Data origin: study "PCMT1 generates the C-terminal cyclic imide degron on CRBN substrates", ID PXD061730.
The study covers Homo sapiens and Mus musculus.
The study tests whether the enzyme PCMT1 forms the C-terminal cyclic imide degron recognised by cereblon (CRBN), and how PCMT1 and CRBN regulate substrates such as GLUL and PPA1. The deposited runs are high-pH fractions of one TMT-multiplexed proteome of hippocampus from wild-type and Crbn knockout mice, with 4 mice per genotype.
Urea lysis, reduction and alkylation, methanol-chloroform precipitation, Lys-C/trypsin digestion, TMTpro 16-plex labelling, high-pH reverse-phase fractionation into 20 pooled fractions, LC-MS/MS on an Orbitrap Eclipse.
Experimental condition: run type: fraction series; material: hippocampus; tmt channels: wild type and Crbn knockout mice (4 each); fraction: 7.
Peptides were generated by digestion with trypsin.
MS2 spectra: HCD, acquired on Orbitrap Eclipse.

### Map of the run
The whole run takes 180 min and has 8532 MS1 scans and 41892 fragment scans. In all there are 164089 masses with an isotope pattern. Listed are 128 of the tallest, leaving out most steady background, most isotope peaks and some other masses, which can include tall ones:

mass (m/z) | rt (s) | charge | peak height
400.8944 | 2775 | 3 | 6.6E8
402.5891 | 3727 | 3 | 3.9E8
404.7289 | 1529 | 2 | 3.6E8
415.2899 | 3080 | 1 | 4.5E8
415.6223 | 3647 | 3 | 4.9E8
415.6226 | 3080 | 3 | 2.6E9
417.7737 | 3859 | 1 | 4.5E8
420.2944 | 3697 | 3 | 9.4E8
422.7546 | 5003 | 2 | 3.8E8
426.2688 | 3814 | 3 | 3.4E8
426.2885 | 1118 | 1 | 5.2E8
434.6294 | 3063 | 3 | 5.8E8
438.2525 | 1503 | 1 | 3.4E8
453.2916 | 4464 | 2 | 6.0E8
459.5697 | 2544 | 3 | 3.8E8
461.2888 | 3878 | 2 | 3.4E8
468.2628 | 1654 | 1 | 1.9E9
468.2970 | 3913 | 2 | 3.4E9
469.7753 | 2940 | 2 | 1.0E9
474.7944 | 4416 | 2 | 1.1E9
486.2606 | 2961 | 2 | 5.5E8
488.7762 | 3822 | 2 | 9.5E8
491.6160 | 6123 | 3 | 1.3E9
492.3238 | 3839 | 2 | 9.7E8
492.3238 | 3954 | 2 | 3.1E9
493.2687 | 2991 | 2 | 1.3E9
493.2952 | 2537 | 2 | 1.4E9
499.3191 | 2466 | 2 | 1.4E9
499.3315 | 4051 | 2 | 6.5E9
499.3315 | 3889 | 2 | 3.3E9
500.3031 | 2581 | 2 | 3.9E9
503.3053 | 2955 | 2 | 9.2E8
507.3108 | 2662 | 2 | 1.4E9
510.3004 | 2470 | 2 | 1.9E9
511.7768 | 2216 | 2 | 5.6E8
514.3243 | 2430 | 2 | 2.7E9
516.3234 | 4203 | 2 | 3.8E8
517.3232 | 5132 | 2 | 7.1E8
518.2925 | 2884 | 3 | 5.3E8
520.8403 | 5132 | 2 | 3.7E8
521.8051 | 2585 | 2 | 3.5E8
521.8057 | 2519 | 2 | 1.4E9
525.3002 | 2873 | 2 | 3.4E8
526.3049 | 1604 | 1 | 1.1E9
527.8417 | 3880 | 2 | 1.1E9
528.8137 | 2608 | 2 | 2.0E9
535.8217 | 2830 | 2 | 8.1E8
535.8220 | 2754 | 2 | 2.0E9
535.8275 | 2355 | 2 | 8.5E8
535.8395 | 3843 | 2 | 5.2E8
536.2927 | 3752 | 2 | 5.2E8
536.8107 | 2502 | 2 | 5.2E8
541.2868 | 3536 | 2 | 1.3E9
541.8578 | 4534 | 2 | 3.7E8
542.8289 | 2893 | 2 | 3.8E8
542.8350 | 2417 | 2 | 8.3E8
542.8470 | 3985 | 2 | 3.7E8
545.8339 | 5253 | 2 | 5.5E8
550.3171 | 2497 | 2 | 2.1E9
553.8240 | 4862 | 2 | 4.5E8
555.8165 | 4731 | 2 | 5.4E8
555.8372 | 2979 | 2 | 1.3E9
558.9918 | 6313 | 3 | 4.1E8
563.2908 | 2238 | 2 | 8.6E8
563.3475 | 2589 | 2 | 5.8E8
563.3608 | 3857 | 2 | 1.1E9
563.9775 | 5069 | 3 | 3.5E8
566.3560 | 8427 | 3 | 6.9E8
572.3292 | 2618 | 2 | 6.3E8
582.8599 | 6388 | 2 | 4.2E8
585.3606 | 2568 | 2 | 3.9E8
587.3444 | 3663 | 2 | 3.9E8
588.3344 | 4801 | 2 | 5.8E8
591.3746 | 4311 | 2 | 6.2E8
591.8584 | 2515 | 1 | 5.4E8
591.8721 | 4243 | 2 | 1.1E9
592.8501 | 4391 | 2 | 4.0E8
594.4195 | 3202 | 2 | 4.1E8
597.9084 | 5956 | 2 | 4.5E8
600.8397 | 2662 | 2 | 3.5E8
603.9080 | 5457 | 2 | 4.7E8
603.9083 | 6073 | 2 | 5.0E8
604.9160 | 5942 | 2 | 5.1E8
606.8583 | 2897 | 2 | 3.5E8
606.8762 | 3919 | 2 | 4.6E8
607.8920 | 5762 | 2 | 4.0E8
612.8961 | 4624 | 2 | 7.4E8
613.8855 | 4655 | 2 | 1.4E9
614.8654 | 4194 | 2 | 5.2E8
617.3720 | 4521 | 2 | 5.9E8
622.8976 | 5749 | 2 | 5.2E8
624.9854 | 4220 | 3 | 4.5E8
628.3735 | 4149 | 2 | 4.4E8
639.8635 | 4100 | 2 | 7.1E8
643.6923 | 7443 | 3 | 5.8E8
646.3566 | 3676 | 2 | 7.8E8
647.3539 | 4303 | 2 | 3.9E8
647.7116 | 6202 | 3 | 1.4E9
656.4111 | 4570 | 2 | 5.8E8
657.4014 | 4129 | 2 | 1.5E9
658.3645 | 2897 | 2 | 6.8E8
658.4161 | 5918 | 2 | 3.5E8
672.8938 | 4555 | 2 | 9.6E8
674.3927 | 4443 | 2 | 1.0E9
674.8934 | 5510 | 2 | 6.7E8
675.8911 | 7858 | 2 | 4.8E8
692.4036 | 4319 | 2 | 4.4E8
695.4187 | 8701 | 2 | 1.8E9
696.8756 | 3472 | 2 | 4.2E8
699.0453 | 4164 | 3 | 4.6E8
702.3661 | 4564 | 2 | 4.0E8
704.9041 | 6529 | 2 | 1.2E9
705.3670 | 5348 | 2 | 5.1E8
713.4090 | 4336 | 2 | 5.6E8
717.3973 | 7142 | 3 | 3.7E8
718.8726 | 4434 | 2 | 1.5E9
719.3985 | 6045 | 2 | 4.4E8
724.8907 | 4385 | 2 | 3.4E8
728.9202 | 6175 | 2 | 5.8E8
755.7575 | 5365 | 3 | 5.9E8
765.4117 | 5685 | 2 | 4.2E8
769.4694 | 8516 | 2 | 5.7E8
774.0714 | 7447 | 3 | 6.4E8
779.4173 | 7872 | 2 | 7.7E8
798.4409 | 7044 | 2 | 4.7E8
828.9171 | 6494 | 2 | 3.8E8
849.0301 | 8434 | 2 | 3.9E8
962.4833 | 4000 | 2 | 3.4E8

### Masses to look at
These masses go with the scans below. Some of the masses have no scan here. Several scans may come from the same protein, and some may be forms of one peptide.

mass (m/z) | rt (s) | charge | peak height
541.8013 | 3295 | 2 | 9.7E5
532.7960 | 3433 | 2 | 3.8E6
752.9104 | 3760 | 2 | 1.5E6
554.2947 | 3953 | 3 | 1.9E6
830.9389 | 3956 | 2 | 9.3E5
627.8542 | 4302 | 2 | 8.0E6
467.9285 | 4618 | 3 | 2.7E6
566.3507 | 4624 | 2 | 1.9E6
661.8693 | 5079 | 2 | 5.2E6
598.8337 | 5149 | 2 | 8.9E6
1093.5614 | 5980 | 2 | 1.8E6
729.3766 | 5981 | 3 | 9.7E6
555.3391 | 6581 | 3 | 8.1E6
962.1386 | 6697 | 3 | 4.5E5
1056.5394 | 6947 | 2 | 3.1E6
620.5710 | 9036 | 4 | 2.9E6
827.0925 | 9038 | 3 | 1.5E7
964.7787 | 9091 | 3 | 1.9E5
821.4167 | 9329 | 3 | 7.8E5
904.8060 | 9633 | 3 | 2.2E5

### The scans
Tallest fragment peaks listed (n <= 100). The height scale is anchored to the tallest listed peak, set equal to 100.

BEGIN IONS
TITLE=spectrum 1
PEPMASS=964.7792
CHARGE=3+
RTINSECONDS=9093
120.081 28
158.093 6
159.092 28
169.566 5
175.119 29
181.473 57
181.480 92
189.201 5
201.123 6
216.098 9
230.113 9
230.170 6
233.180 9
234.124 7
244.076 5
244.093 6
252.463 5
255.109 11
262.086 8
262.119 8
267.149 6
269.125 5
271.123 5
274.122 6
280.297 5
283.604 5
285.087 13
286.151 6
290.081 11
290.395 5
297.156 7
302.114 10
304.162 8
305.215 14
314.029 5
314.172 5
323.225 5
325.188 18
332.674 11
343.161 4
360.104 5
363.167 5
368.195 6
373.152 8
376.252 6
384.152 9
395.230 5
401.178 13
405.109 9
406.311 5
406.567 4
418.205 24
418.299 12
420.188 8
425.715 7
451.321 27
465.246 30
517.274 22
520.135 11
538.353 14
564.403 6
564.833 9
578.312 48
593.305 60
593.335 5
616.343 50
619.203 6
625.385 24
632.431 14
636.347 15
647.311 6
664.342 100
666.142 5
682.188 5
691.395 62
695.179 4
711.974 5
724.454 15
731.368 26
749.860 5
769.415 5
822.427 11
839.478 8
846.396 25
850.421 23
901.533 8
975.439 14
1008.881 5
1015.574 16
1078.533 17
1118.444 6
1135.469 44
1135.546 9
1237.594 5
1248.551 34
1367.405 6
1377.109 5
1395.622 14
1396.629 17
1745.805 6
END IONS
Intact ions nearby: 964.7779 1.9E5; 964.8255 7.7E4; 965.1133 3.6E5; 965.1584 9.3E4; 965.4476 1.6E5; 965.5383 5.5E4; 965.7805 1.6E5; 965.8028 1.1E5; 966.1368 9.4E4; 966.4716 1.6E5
Call: (tmtpro)-C(cam)QAWDLGTNFFLC(cam)EDDVVNER (confidence 99%)
Source protein: Ubiquitin-like modifier-activating enzyme 6 (Uba6, Q8C7R4)
Fragment annotation:
b3	664.342
b2	593.305
y5	616.343
y9	1135.469
y10	1248.551
b1	465.246
y1	175.119
W immonium	159.092
F immonium	120.081
y6	731.368
y7	846.396
y3	418.205
b4	850.421
y4	517.274
y11 M+1	1396.629
b6	1078.533
a3	636.347
y8	975.439
tag ion	305.215
y11	1395.622
y3-NH3	401.178
int(C(cam)EDD)	520.135
a4	822.427
int(C(cam)E)	290.081
int(WD)	302.114
int(C(cam)ED)	405.109
int(TN)	216.098
b7	1135.546
y2	304.162
int(C(cam)E-CO)	262.086
int(NF)	262.119
int(GTNF)	420.188
int(AWD)	373.152
int(NF-CO)	234.124
y9-NH3	1118.444
int(LC(cam))	274.122
b3-NH3	647.311
y2-H2O	286.151
y1-NH3	158.093
int(NE)	244.093
int(EDD)	360.104
int(DVV)	314.172
int(TNF)	363.167
int(VNE)	343.161

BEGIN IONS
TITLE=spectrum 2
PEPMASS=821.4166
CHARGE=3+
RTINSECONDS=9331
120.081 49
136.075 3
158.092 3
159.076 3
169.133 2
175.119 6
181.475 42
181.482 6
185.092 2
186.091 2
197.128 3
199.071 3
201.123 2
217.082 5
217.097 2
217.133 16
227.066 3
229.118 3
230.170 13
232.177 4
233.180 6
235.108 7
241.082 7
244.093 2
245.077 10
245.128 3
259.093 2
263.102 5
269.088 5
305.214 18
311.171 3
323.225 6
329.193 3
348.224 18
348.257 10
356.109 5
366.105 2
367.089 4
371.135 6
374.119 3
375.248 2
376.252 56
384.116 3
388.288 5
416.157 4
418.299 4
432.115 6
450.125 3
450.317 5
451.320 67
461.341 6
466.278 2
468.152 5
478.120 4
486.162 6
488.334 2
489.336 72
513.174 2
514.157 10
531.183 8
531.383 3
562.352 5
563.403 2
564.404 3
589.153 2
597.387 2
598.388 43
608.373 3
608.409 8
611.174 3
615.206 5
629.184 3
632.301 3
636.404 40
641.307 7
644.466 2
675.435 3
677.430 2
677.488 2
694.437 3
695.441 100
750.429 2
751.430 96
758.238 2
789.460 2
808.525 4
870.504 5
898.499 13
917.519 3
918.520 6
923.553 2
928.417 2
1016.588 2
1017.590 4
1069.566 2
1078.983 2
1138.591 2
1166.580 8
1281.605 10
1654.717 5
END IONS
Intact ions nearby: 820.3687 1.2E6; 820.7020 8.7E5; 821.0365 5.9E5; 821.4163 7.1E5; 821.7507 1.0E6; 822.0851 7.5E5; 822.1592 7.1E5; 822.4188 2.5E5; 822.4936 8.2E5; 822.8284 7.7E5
Call: (tmtpro)-ALFDFNGN(-nh3)DEEDLPFK(tmtpro) (confidence 70%); (tmtpro)-ALFDFN(-nh3)GNDEEDLPFK(tmtpro) (confidence 5%)
These differ only in where the modification sits.
Source protein: Adapter molecule crk (Crk, Q64010), if the peptide is right
Fragment annotation for the leading candidate:
y3	695.441
b4	751.430
b2	489.336
y1	451.320
b1	376.252
F immonium	120.081
y2	598.388
b3	636.404
tag ion	305.214
y3++	348.224
int(PF-CO)	217.133
b5	898.499
a1	348.257
int(DE)	245.077
b9	1281.605
a3	608.409
b8	1166.580
int(FD-CO)	235.108
int(EE-H2O)	241.082
a2	461.341
b12	1654.717
int(DEE-H2O)	356.109
a5	870.504
int(DE-CO)	217.082
int(FD)	263.102
int(NGN(-nh3))	269.088
int(FNGN(-nh3))	416.157
y4	808.525
int(NGN(-nh3)D)	384.116
int(DE-H2O)	227.066
int(DL)	229.118
int(DEE)	374.119
int(PF)	245.128
y5	923.553
y3-H2O	677.430
b7	1069.566
a8	1138.591
int(DL-CO)	201.123
int(EE)	259.093

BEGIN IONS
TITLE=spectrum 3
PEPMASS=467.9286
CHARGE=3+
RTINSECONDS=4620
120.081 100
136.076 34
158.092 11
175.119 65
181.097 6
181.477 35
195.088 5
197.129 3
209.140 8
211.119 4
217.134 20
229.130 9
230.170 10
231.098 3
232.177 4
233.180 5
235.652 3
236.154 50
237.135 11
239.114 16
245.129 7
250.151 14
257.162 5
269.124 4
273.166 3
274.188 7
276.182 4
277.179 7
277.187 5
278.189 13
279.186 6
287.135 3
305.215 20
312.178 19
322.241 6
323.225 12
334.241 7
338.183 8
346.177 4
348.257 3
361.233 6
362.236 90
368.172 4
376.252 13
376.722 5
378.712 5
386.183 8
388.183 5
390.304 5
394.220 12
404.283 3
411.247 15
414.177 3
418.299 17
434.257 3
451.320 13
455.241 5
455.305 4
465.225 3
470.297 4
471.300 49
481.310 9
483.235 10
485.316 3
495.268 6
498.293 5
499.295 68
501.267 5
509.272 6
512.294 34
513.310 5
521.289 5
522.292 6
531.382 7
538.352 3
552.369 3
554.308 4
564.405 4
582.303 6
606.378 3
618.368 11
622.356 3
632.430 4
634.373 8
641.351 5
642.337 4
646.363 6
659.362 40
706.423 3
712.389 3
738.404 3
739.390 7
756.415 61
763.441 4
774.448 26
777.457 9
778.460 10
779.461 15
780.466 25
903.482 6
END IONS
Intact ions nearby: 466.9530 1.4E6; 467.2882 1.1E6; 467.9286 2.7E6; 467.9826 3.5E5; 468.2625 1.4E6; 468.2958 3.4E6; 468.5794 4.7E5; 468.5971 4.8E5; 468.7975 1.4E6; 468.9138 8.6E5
Call: (tmtpro)-GHFPFTHVR (confidence 99%)
Source protein: Adapter molecule crk (Crk, Q64010)
Fragment annotation:
F immonium	120.081
b1	362.236
b2	499.295
y1	175.119
y6	756.415
a2	471.300
y5	659.362
y4	512.294
tag ion	305.215
int(FP-CO)	217.134
int(TH)	239.114
y3	411.247
b2++	250.151
y3-NH3	394.220
a3	618.368
int(HV)	237.135
y1-NH3	158.092
int(PFTH)	483.235
int(FTH)	386.183
int(THV)	338.183
int(HV-CO)	209.140
y6-NH3	739.390
a1	334.241
y2	274.188
int(FP)	245.129
int(PFTHV)	582.303
b3	646.363
y7	903.482
y4-NH3	495.268
y2-NH3	257.162
y6++	378.712
y5-H2O	641.351
int(FTH-H2O)	368.172
y5-NH3	642.337
int(PFT)	346.177
int(TH-CO)	211.119
y6-H2O	738.404

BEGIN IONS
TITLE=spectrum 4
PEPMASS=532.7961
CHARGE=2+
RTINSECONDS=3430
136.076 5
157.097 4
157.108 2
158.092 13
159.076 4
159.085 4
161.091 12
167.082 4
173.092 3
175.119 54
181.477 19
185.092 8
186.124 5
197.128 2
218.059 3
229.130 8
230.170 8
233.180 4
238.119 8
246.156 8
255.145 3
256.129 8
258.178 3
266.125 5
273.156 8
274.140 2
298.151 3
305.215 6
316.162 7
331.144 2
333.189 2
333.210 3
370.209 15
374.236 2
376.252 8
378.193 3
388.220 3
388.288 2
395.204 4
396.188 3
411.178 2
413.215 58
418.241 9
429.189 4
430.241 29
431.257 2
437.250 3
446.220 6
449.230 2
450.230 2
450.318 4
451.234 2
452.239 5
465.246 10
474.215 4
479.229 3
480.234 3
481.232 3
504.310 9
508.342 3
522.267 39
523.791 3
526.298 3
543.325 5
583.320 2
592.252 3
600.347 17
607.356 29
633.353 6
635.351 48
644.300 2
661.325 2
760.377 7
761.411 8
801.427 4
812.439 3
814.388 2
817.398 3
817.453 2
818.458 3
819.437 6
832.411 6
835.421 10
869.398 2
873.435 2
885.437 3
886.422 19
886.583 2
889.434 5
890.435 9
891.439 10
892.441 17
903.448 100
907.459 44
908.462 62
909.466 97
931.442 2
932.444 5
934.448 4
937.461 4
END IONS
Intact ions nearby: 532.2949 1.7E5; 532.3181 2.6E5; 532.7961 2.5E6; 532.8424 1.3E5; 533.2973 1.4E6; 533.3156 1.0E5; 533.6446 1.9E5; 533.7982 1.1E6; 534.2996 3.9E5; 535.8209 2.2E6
Call: (tmtpro)-C(cam)GLPSAR (confidence 55%); (tmtpro)-C(cam)LGPSAR (confidence 10%)
The peaks leave doubt about the order of one residue pair.
Fragment annotation for the leading candidate:
y4-NH3	413.215
y1	175.119
b3	635.351
b2	522.267
y4	430.241
a3	607.356
y6	600.347
y1-NH3	158.092
b1	465.246
int(PSA-H2O)	238.119
y2-NH3	229.130
int(PSA)	256.129
y2	246.156
y3-NH3	316.162
tag ion	305.215
b5	819.437
y5	543.325
b5-H2O	801.427
a1	437.250
y5-NH3	526.298
parent-H2O++	523.791
y6-NH3	583.320
y3	333.189
y1-H2O	157.108

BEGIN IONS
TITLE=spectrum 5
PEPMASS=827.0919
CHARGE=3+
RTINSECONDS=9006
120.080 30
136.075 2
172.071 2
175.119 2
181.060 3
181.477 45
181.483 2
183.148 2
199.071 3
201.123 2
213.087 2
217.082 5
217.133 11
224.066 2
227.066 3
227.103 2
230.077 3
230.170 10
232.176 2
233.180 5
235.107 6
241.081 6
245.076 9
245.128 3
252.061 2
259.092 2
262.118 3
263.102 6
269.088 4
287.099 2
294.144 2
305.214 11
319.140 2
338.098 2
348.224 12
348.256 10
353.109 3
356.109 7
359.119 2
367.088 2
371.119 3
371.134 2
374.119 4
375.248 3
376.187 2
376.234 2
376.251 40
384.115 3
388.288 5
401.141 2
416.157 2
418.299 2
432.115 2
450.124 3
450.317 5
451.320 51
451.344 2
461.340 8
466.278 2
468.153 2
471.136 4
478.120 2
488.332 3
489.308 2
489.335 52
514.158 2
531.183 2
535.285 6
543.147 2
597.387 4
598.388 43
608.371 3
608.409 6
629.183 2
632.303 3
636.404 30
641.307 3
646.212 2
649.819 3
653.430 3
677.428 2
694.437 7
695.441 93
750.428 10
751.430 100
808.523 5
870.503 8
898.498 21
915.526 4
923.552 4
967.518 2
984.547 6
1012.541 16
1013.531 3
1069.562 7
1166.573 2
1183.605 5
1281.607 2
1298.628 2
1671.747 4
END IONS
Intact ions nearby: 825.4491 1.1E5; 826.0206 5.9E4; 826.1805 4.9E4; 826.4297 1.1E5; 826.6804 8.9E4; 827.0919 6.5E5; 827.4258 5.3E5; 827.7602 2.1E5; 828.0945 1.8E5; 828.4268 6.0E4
Call: (tmtpro)-ALFDFNGNDEEDLPFK(tmtpro) (confidence 99%)
Source protein: Adapter molecule crk (Crk, Q64010)
Fragment annotation:
b4	751.430
y3	695.441
b2	489.335
y1	451.320
y2	598.388
b1	376.251
b3	636.404
F immonium	120.080
b5	898.498
b6	1012.541
y3++	348.224
tag ion	305.214
int(PF-CO)	217.133
a1	348.256
int(DE)	245.076
a5	870.503
a2	461.340
b7	1069.562
int(DEE-H2O)	356.109
int(FD-CO)	235.107
int(FD)	263.102
int(EE-H2O)	241.081
a6	984.547
a3	608.409
y4	808.523
int(DE-CO)	217.082
b8	1183.605
y5	923.552
int(DEE)	374.119
b12	1671.747
int(ND)	230.077
int(FN)	262.118
int(DE-H2O)	227.066
int(PF)	245.128
int(NG)	172.071
int(GND)	287.099
int(NDE)	359.119
b9-NH3	1281.607
int(NGND)	401.141
int(EE)	259.092
b9	1298.628
b8-NH3	1166.573
y3-H2O	677.428
int(LFD)	376.187
int(FNG)	319.140

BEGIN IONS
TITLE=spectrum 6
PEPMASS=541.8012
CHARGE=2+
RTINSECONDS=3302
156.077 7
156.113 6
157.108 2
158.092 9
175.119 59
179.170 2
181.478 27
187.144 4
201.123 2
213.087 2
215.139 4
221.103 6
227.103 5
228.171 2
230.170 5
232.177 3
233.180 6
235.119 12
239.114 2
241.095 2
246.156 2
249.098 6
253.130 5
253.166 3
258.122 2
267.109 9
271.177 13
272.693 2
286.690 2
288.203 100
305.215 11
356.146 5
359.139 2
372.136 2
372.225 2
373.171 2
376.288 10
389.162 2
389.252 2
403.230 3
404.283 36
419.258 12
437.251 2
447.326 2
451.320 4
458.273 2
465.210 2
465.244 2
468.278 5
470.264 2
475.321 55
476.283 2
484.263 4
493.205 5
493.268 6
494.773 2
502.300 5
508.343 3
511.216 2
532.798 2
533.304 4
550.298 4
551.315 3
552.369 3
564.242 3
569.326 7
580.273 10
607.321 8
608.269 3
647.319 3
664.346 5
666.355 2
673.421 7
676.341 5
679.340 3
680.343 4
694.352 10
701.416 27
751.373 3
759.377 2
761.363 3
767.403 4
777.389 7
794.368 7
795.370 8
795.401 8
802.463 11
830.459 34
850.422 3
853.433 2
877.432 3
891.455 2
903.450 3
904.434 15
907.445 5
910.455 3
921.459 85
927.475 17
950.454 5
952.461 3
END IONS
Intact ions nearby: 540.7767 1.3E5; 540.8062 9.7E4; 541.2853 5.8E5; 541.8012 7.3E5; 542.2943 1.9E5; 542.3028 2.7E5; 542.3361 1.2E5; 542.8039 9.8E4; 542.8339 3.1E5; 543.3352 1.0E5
Call: (tmtpro)-NMGSTIR (confidence 99%)
Source protein: DENN domain-containing protein 5A (Dennd5a, Q6PAL8)
Fragment annotation:
y2	288.203
y1	175.119
y2-NH3	271.177
b1	419.258
tag ion	305.215
b4	694.352
y1-NH3	158.092
b3	607.321
b5	795.401
b5-H2O	777.389
b4-H2O	676.341
y6	664.346
y5	533.304
b2	550.298
a5	767.403
y6-NH3	647.319
a4	666.355
y3-NH3	372.225
y3	389.252
y4	476.283
y4-H2O	458.273
y1-H2O	157.108
parent-H2O++	532.798
b6-NH3	891.455

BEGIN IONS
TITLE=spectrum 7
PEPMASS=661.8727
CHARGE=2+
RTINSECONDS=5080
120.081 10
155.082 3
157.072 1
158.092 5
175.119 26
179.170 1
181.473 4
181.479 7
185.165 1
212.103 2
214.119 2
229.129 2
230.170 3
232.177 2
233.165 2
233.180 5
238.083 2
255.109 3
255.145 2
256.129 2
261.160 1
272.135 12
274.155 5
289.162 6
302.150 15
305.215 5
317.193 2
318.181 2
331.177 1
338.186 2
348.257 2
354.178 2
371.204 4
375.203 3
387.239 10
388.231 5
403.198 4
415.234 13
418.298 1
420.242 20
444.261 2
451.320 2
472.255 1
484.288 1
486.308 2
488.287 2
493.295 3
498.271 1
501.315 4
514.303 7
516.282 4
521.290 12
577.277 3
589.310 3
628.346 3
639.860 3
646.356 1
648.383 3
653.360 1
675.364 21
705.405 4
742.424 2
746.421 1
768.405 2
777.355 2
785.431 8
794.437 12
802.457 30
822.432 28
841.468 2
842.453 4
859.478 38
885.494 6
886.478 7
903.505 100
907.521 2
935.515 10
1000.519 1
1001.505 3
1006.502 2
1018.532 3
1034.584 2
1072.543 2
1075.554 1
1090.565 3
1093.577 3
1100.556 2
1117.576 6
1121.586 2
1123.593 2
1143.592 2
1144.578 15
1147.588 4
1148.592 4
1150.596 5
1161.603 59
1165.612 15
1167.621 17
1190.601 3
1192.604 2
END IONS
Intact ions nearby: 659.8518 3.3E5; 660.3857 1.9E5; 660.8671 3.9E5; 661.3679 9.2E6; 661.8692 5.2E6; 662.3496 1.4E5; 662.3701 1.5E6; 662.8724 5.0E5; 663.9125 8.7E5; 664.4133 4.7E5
Call: (tmtpro)-DTPGFIVNR (confidence 99%)
Source protein: Hydroxyacyl-coenzyme A dehydrogenase, mitochondrial (Hadh, Q61425)
Fragment annotation:
y8	903.505
y7	802.457
b5	822.432
y1	175.119
b4	675.364
b1	420.242
int(PGF)	302.150
int(PGFI)	415.234
b2	521.290
a5	794.437
y2-NH3	272.135
b6	935.515
F immonium	120.081
y7-NH3	785.431
int(PGFIV)	514.303
y8-NH3	886.478
y2	289.162
y8-H2O	885.494
y3	388.231
tag ion	305.215
y1-NH3	158.092
y3-NH3	371.204
y6	705.405
int(TPGF)	403.198
y4	501.315
int(PG)	155.082
y5	648.383
int(PGFIVN)	628.346
a2	493.295
a6	907.521
int(VN)	214.119
int(GFI)	318.181
b7	1034.584
int(FI-CO)	233.165
int(TPG)	256.129
int(FI)	261.160
parent-NH3++	653.360
y4-NH3	484.288

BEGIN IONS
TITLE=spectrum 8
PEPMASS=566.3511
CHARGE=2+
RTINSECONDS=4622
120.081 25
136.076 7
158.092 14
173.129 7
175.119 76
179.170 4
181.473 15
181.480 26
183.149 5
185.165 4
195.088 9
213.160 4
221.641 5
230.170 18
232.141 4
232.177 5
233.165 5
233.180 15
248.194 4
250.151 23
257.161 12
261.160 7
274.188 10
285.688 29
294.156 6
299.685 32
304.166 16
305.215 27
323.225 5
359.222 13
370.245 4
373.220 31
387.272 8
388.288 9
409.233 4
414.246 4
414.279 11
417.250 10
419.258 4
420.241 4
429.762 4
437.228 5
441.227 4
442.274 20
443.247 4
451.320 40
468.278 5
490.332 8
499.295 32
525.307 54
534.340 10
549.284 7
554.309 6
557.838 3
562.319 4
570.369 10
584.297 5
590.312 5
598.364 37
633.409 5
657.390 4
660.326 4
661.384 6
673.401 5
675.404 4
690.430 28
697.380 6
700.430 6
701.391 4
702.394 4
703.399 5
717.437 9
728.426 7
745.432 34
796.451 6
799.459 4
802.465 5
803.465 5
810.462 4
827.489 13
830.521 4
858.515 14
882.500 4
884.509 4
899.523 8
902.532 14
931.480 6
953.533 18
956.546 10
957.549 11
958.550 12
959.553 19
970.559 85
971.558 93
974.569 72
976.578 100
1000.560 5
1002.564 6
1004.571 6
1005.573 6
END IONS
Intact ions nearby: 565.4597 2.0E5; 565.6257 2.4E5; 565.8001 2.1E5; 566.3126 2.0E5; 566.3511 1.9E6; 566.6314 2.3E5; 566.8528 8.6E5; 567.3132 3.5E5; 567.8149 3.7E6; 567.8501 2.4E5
Call: (tmtpro)-HGVFLVR (confidence 99%)
Source protein: Adapter molecule crk (Crk, Q64010) (or a close relative)
Fragment annotation:
y1	175.119
b3	598.364
b4	745.432
b2	499.295
b4++	373.220
y6	690.430
tag ion	305.215
F immonium	120.081
b1	442.274
int(GVF)	304.166
b5	858.515
y1-NH3	158.092
y2-NH3	257.161
a1	414.279
a3	570.369
y2	274.188
y4	534.340
int(GVFL)	417.250
a4	717.437
y3	387.272
y6-NH3	673.401
y5	633.409
b5++	429.762
a5	830.521
y3-NH3	370.245
parent-NH3++	557.838

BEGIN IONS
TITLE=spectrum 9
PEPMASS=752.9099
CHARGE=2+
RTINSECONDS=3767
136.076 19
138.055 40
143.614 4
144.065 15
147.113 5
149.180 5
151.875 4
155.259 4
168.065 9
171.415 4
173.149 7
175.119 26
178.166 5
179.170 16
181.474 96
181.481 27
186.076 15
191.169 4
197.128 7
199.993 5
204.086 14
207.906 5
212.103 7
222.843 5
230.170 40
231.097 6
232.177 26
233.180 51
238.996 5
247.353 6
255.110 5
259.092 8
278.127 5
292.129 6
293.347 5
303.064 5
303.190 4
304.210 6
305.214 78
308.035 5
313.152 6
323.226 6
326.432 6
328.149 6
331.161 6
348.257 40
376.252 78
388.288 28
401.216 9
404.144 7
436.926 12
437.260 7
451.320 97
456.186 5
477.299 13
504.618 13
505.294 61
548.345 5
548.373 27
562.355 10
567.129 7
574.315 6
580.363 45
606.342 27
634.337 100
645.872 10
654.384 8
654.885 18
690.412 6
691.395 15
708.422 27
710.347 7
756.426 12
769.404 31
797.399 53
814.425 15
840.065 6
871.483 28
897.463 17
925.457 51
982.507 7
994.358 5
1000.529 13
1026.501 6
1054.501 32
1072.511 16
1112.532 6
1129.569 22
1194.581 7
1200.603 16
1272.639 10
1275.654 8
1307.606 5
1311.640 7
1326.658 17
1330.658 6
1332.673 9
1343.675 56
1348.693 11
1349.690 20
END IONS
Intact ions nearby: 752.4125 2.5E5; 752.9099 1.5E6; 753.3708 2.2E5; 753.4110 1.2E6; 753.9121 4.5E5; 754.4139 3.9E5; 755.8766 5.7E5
Call: (tmtpro)-AEEYQEK(tmtpro) (confidence 99%)
Source protein: N-terminal kinase-like protein (Scyl1, Q9EQC5)
Fragment annotation:
b3	634.337
y1	451.320
tag ion	305.214
b1	376.252
b2	505.294
b4	797.399
b5	925.457
y2	580.363
a1	348.257
b6	1054.501
a4	769.404
y4	871.483
a3	606.342
y3	708.422
y6	1129.569
Y immonium	136.076
a5	897.463
y3-NH3	691.395
y5	1000.529
a2	477.299
y2-H2O	562.355
int(EE)	259.092
y3-H2O	690.412
int(YQ)	292.129
a6	1026.501
int(EE-CO)	231.097

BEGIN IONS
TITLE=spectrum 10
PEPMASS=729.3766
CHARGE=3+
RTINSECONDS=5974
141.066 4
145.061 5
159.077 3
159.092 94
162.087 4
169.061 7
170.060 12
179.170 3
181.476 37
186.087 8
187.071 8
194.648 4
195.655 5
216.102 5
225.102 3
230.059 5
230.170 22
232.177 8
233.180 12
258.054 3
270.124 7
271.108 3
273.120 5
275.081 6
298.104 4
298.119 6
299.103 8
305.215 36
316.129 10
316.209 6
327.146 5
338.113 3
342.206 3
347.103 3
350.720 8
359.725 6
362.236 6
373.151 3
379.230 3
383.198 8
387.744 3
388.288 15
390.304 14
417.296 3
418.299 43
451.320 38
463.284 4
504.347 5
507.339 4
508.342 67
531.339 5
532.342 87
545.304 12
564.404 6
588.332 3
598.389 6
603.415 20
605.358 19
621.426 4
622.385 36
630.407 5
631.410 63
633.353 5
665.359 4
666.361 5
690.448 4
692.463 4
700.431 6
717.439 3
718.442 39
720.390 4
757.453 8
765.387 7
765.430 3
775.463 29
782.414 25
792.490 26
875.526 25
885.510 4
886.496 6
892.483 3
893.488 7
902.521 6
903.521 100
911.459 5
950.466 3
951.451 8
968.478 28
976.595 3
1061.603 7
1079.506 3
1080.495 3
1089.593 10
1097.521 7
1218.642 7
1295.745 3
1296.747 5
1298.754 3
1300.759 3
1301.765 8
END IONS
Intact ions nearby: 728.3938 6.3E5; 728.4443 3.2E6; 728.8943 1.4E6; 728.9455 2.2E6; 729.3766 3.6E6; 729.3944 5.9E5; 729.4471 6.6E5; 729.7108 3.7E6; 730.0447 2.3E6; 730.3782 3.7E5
Call: (tmtpro)-INVSGQWEGEC(cam)NGK(tmtpro) (confidence 99%)
Source protein: Adapter molecule crk (Crk, Q64010)
Fragment annotation:
b6	903.521
W immonium	159.092
b2	532.342
y2	508.342
b3	631.410
b1	418.299
b4	718.442
y1	451.320
y3	622.385
tag ion	305.215
b5	775.463
y6	968.478
y4	782.414
a6	875.526
a3	603.415
y3-NH3	605.358
a1	390.304
b7	1089.593
int(WE)	316.129
b5-H2O	757.453
int(GQ)	186.087
y6-NH3	951.451
y4-NH3++	383.198
int(EG)	187.071
y7	1097.521
a7	1061.603
int(EG-H2O)	169.061
b8	1218.642
y4-NH3	765.387
b4-H2O	700.431
b6-NH3	886.496
int(C(cam)N)	275.081
int(WE-H2O)	298.119
int(SGQ)	273.120
a2	504.347
int(SG)	145.061
y5	911.459
a4	690.448
b6-H2O	885.510
y7-H2O	1079.506
int(WEG)	373.151
y6-H2O	950.466
int(EG-CO)	159.077
int(GEC(cam))	347.103
y7-NH3	1080.495

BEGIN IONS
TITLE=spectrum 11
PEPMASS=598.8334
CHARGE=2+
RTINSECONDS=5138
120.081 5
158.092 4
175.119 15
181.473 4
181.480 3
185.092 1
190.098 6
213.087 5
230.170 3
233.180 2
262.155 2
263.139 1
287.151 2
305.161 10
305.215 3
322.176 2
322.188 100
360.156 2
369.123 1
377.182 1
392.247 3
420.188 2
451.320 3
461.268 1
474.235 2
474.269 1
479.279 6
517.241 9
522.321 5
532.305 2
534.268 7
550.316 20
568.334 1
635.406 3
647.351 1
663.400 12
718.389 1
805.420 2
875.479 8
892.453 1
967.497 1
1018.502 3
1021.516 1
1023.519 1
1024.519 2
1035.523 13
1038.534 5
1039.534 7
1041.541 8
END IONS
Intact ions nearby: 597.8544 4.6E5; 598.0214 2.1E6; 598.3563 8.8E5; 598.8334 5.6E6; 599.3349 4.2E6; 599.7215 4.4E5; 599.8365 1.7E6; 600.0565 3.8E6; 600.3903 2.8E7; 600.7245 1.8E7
Call: (tmtpro)-SSAIPDFR (confidence 99%)
Source protein: Arf-GAP domain and FG repeat-containing protein 1 (Agfg1, Q8K2K6)
Fragment annotation:
y2	322.188
b3	550.316
y1	175.119
b4	663.400
y2-NH3	305.161
y4-NH3	517.241
b6	875.479
y4	534.268
b2	479.279
a3	522.321
int(PD)	213.087
F immonium	120.081
y1-NH3	158.092
b1	392.247
a4	635.406
tag ion	305.215
int(PDF)	360.156
b3-H2O	532.305
y7	805.420
y3-NH3	420.188
y6	718.389
int(PD-CO)	185.092
y5	647.351
b2-H2O	461.268

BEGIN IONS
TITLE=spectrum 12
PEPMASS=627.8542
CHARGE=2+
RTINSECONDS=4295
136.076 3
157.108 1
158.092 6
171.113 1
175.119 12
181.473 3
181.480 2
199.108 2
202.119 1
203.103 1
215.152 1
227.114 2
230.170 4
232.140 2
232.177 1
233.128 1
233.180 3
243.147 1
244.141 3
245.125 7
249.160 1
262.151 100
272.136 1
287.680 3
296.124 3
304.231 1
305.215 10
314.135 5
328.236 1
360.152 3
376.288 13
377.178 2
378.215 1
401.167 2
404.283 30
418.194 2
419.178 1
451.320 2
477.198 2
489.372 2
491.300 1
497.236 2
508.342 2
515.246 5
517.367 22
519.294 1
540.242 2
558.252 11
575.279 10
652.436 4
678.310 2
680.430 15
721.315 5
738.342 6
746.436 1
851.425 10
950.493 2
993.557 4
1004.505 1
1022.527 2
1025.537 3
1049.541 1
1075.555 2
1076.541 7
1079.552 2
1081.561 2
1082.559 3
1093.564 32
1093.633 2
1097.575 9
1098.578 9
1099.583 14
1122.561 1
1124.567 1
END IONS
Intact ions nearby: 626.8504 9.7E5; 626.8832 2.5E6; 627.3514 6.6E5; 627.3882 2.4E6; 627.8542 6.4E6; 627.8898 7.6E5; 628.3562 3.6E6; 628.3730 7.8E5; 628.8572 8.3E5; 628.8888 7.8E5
Call: (tmtpro)-VIYPTDSR (confidence 99%)
Source protein: Choline transporter-like protein 2 (Slc44a2, Q8BY89)
Fragment annotation:
y2	262.151
b1	404.283
b2	517.367
b3	680.430
a1	376.288
y1	175.119
y5-NH3	558.252
tag ion	305.215
y7	851.425
y5	575.279
y2-NH3	245.125
y6	738.342
y1-NH3	158.092
int(PTD)	314.135
y6-NH3	721.315
b6	993.557
a3	652.436
Y immonium	136.076
y2-H2O	244.141
int(PTD-H2O)	296.124
y3-NH3	360.152
y3	377.178
int(PTDS)	401.167
a2	489.372
int(YPTD)	477.198
int(PT)	199.108
int(PT-CO)	171.113
y1-H2O	157.108

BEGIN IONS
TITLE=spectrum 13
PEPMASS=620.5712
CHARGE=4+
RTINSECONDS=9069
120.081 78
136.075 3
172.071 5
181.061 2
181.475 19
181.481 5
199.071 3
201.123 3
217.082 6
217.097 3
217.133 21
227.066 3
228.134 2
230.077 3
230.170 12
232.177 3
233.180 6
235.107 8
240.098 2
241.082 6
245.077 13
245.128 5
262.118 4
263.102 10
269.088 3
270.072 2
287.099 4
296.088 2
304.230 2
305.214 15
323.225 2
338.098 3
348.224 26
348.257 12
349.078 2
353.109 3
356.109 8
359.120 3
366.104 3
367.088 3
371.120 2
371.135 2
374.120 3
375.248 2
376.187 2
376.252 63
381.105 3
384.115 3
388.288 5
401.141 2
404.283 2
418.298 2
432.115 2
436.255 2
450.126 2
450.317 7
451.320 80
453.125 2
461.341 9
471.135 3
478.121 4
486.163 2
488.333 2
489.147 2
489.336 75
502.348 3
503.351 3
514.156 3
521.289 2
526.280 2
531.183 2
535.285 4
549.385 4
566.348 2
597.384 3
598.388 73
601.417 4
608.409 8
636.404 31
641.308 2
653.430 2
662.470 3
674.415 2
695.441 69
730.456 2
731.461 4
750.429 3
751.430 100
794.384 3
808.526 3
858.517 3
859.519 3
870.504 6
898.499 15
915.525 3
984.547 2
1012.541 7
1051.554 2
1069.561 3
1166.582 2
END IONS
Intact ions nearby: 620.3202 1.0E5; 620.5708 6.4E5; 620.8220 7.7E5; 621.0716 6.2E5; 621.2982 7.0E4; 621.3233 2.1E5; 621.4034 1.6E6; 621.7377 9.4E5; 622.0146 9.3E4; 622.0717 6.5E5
Same neutral mass as scan 5, in a different charge state. Recurring here: scan 5's b5, b6, b7, y1, y2, y3, y3++ and y4.
Call: (tmtpro)-ALFDFNGNDEEDLPFK(tmtpro) (confidence 99%)
Source protein: Adapter molecule crk (Crk, Q64010)
Fragment annotation:
b4	751.430
y1	451.320
F immonium	120.081
b2	489.336
y2	598.388
y3	695.441
b1	376.252
b3	636.404
y3++	348.224
int(PF-CO)	217.133
b5	898.499
tag ion	305.214
int(DE)	245.077
a1	348.257
int(FD)	263.102
a2	461.341
int(FD-CO)	235.107
a3	608.409
int(DEE-H2O)	356.109
b6	1012.541
a5	870.504
int(DE-CO)	217.082
int(PF)	245.128
int(NG)	172.071
int(FN)	262.118
int(GND)	287.099
int(ND)	230.077
int(DEE)	374.120
int(DE-H2O)	227.066
y4	808.526
b7	1069.561
int(NDE)	359.120
int(DEED)	489.147
int(LFD)	376.187
b7-H2O	1051.554
a6	984.547
int(NGND)	401.141
b8-NH3	1166.582

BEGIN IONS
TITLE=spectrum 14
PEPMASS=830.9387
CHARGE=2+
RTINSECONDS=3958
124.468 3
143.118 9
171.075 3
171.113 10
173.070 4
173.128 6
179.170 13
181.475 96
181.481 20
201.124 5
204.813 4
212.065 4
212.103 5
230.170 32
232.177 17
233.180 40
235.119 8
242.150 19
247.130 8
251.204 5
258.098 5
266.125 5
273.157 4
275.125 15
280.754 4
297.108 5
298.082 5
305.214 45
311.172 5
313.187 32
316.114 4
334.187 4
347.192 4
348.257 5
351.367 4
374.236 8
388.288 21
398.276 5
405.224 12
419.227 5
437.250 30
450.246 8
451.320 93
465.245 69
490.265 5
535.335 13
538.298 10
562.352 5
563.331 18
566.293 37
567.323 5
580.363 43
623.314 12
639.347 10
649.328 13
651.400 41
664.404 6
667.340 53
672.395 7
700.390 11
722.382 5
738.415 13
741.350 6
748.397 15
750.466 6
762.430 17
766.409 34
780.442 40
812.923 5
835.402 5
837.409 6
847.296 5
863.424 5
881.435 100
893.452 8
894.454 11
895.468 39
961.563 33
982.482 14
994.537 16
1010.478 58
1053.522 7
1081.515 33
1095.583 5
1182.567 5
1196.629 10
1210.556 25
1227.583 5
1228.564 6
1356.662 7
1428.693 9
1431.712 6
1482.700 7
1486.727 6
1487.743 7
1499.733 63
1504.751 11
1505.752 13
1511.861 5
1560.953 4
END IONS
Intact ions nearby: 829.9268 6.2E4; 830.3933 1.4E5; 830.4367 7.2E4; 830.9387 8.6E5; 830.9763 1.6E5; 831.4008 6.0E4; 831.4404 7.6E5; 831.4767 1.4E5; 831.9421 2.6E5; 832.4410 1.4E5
Call: (tmtpro)-C(cam)TTVDEAEK(tmtpro) (confidence 99%)
Source protein: DENN domain-containing protein 5A (Dennd5a, Q6PAL8)
Fragment annotation:
b5	881.435
y1	451.320
b1	465.245
b6	1010.478
b3	667.340
tag ion	305.214
y2	580.363
y3	651.400
y4	780.442
y5	895.468
b2	566.293
b4	766.409
b7	1081.515
a1	437.250
b8	1210.556
y2-NH3	563.331
y4-H2O	762.430
y6	994.537
b4-H2O	748.397
a6	982.482
b3-H2O	649.328
a4	738.415
a2	538.298
y8	1196.629
a3	639.347
a7	1053.522
int(TV-CO)	173.128
y2-H2O	562.352
a8	1182.567
b5-H2O	863.424
y7	1095.583
int(TV)	201.124
int(DEA)	316.114

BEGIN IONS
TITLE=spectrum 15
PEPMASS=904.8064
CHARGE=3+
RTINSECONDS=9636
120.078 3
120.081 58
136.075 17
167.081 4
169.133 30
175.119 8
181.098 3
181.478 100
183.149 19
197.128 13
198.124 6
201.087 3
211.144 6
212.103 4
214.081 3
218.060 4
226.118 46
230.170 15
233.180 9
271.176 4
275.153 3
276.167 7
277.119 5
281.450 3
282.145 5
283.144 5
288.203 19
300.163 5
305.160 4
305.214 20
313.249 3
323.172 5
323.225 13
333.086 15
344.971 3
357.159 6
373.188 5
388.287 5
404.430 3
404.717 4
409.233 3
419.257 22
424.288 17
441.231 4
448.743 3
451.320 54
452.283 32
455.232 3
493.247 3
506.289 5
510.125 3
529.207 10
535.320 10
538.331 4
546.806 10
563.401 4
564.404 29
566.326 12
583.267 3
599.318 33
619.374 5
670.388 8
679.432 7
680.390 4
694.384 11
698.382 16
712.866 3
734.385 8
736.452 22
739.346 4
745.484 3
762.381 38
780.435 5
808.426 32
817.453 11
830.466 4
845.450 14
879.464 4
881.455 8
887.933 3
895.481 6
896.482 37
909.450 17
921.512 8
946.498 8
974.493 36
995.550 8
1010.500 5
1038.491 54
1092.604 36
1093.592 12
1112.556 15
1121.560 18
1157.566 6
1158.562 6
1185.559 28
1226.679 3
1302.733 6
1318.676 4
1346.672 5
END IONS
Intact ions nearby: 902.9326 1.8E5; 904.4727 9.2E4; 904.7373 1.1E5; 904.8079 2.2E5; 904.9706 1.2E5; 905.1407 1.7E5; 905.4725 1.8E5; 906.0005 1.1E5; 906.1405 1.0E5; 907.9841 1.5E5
Call: (tmtpro)-FM(ox)YFEFPQPLPVC(cam)GDIK(tmtpro) (confidence 99%)
Source protein: Phosphatidylinositol 3,4,5-trisphosphate 3-phosphatase and dual-specificity protein phosphatase PTEN (Pten, O08586)
Fragment annotation:
F immonium	120.081
y1	451.320
b5	1038.491
int(PQ)	226.118
b3	762.381
y5	896.482
b5-CH4SO	974.493
y7	1092.604
b2	599.318
b1	452.283
int(PV-CO)	169.133
y2	564.404
b6	1185.559
y4	736.452
tag ion	305.214
int(PL-CO)	183.149
b6-CH4SO	1121.560
a1	424.288
Y immonium	136.075
b4	909.450
b3-CH4SO	698.382
int(C(cam)GD)	333.086
b4-CH4SO	845.450
int(PV)	197.128
b2-CH4SO	535.320
int(PVC(cam)GD)	529.207
y7++	546.806
a4	881.455
y6	995.550
a3	734.385
y3	679.432
int(PL)	211.144
a6 M+1	1158.562
int(PVC(cam))	357.159
int(PQ-CO)	198.124
y9	1302.733
a6	1157.566
a5	1010.500
int(FPQ)	373.188
int(FE)	277.119
b8-CH4SO	1346.672
int(PQP)	323.172
int(C(cam)G)	218.060
y5-NH3	879.464
y5++	448.743

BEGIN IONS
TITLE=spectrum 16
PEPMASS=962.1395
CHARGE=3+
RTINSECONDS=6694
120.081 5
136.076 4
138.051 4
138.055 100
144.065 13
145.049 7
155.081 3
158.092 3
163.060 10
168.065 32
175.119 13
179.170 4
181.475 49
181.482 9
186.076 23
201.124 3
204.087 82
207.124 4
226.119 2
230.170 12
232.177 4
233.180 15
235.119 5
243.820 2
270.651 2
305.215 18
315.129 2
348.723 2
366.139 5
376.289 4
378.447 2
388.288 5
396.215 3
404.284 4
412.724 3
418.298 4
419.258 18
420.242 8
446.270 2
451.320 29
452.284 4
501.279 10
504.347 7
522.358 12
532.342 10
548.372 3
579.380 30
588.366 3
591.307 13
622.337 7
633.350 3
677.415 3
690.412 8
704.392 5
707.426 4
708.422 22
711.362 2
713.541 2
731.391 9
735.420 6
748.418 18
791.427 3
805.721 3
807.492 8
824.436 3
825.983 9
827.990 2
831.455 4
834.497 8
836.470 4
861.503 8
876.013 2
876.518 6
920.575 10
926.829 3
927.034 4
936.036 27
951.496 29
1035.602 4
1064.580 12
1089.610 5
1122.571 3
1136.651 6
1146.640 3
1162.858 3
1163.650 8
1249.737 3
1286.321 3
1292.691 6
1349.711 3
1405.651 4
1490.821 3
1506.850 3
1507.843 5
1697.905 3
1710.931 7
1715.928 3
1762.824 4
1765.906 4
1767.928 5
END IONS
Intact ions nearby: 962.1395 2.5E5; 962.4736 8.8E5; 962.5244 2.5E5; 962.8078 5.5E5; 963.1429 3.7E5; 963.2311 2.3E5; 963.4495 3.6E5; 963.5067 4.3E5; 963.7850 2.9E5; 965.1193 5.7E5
Call: (tmtpro)-N(HexNAc2Hex5)ITDLVEGAK(tmtpro) (confidence 90%)
Source protein: Choline transporter-like protein 2 (Slc44a2, Q8BY89)
Fragment annotation:
ox HexNAc fragment	138.055
ox HexNAc	204.087
ox HexNAc-2H2O	168.065
y3	579.380
y1	451.320
Y1++	936.036
ox HexNAc-H2O	186.076
y4	708.422
b4	748.418
tag ion	305.215
b1	419.258
ox HexNAc fragment	144.065
y2	522.358
y6	920.575
b2	532.342
b4-NH3	731.391
y4-H2O	690.412
Y0++	834.497
y5	807.492
b5	861.503
a2	504.347
y8	1136.651
b7	1089.610
ox HexHexNAc	366.139
y7	1035.602
y9	1249.737
b8	1146.640

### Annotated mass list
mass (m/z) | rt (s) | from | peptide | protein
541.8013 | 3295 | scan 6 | (tmtpro)-NMGSTIR | Dennd5a
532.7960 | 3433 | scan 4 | (tmtpro)-C(cam)GLPSAR (uncertain) | -
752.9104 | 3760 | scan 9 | (tmtpro)-AEEYQEK(tmtpro) | Scyl1
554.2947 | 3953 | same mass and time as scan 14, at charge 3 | (tmtpro)-C(cam)TTVDEAEK(tmtpro) | Dennd5a
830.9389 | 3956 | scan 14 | (tmtpro)-C(cam)TTVDEAEK(tmtpro) | Dennd5a
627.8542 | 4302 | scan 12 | (tmtpro)-VIYPTDSR | Slc44a2
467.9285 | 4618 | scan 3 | (tmtpro)-GHFPFTHVR | Crk
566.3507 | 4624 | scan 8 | (tmtpro)-HGVFLVR | Crk (or a close relative)
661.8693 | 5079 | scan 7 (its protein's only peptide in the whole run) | (tmtpro)-DTPGFIVNR | Hadh (rests on one peptide)
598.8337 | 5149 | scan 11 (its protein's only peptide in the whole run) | (tmtpro)-SSAIPDFR | Agfg1 (rests on one peptide)
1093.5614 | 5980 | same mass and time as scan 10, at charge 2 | (tmtpro)-INVSGQWEGEC(cam)NGK(tmtpro) | Crk
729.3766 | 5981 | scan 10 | (tmtpro)-INVSGQWEGEC(cam)NGK(tmtpro) | Crk
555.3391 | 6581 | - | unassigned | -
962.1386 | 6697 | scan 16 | (tmtpro)-N(HexNAc2Hex5)ITDLVEGAK(tmtpro) | Slc44a2
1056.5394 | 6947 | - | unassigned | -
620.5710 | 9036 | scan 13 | (tmtpro)-ALFDFNGNDEEDLPFK(tmtpro) | Crk
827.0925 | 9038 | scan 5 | (tmtpro)-ALFDFNGNDEEDLPFK(tmtpro) | Crk
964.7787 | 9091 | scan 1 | (tmtpro)-C(cam)QAWDLGTNFFLC(cam)EDDVVNER | Uba6
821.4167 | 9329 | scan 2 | (tmtpro)-ALFDFNGN(-nh3)DEEDLPFK(tmtpro) (uncertain) | Crk, if the peptide is right
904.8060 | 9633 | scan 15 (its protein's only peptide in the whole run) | (tmtpro)-FM(ox)YFEFPQPLPVC(cam)GDIK(tmtpro) | Pten (rests on one peptide)

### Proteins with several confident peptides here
- Scans 3, 5, 8, 10 and 13: 4 peptides of Adapter molecule crk (Crk, Q64010). These scans cover residues 32-38, 139-154, 269-282 and 284-292 of its 304 residues. 1 of the peptides could also come from a close relative. Scan 2 may belong here too.
- Scans 6 and 14: 2 peptides of DENN domain-containing protein 5A (Dennd5a, Q6PAL8). These scans cover residues 629-637 and 725-731 of its 1287 residues.
- Scans 12 and 16: 2 peptides of Choline transporter-like protein 2 (Slc44a2, Q8BY89). These scans cover residues 63-70 and 200-209 of its 706 residues.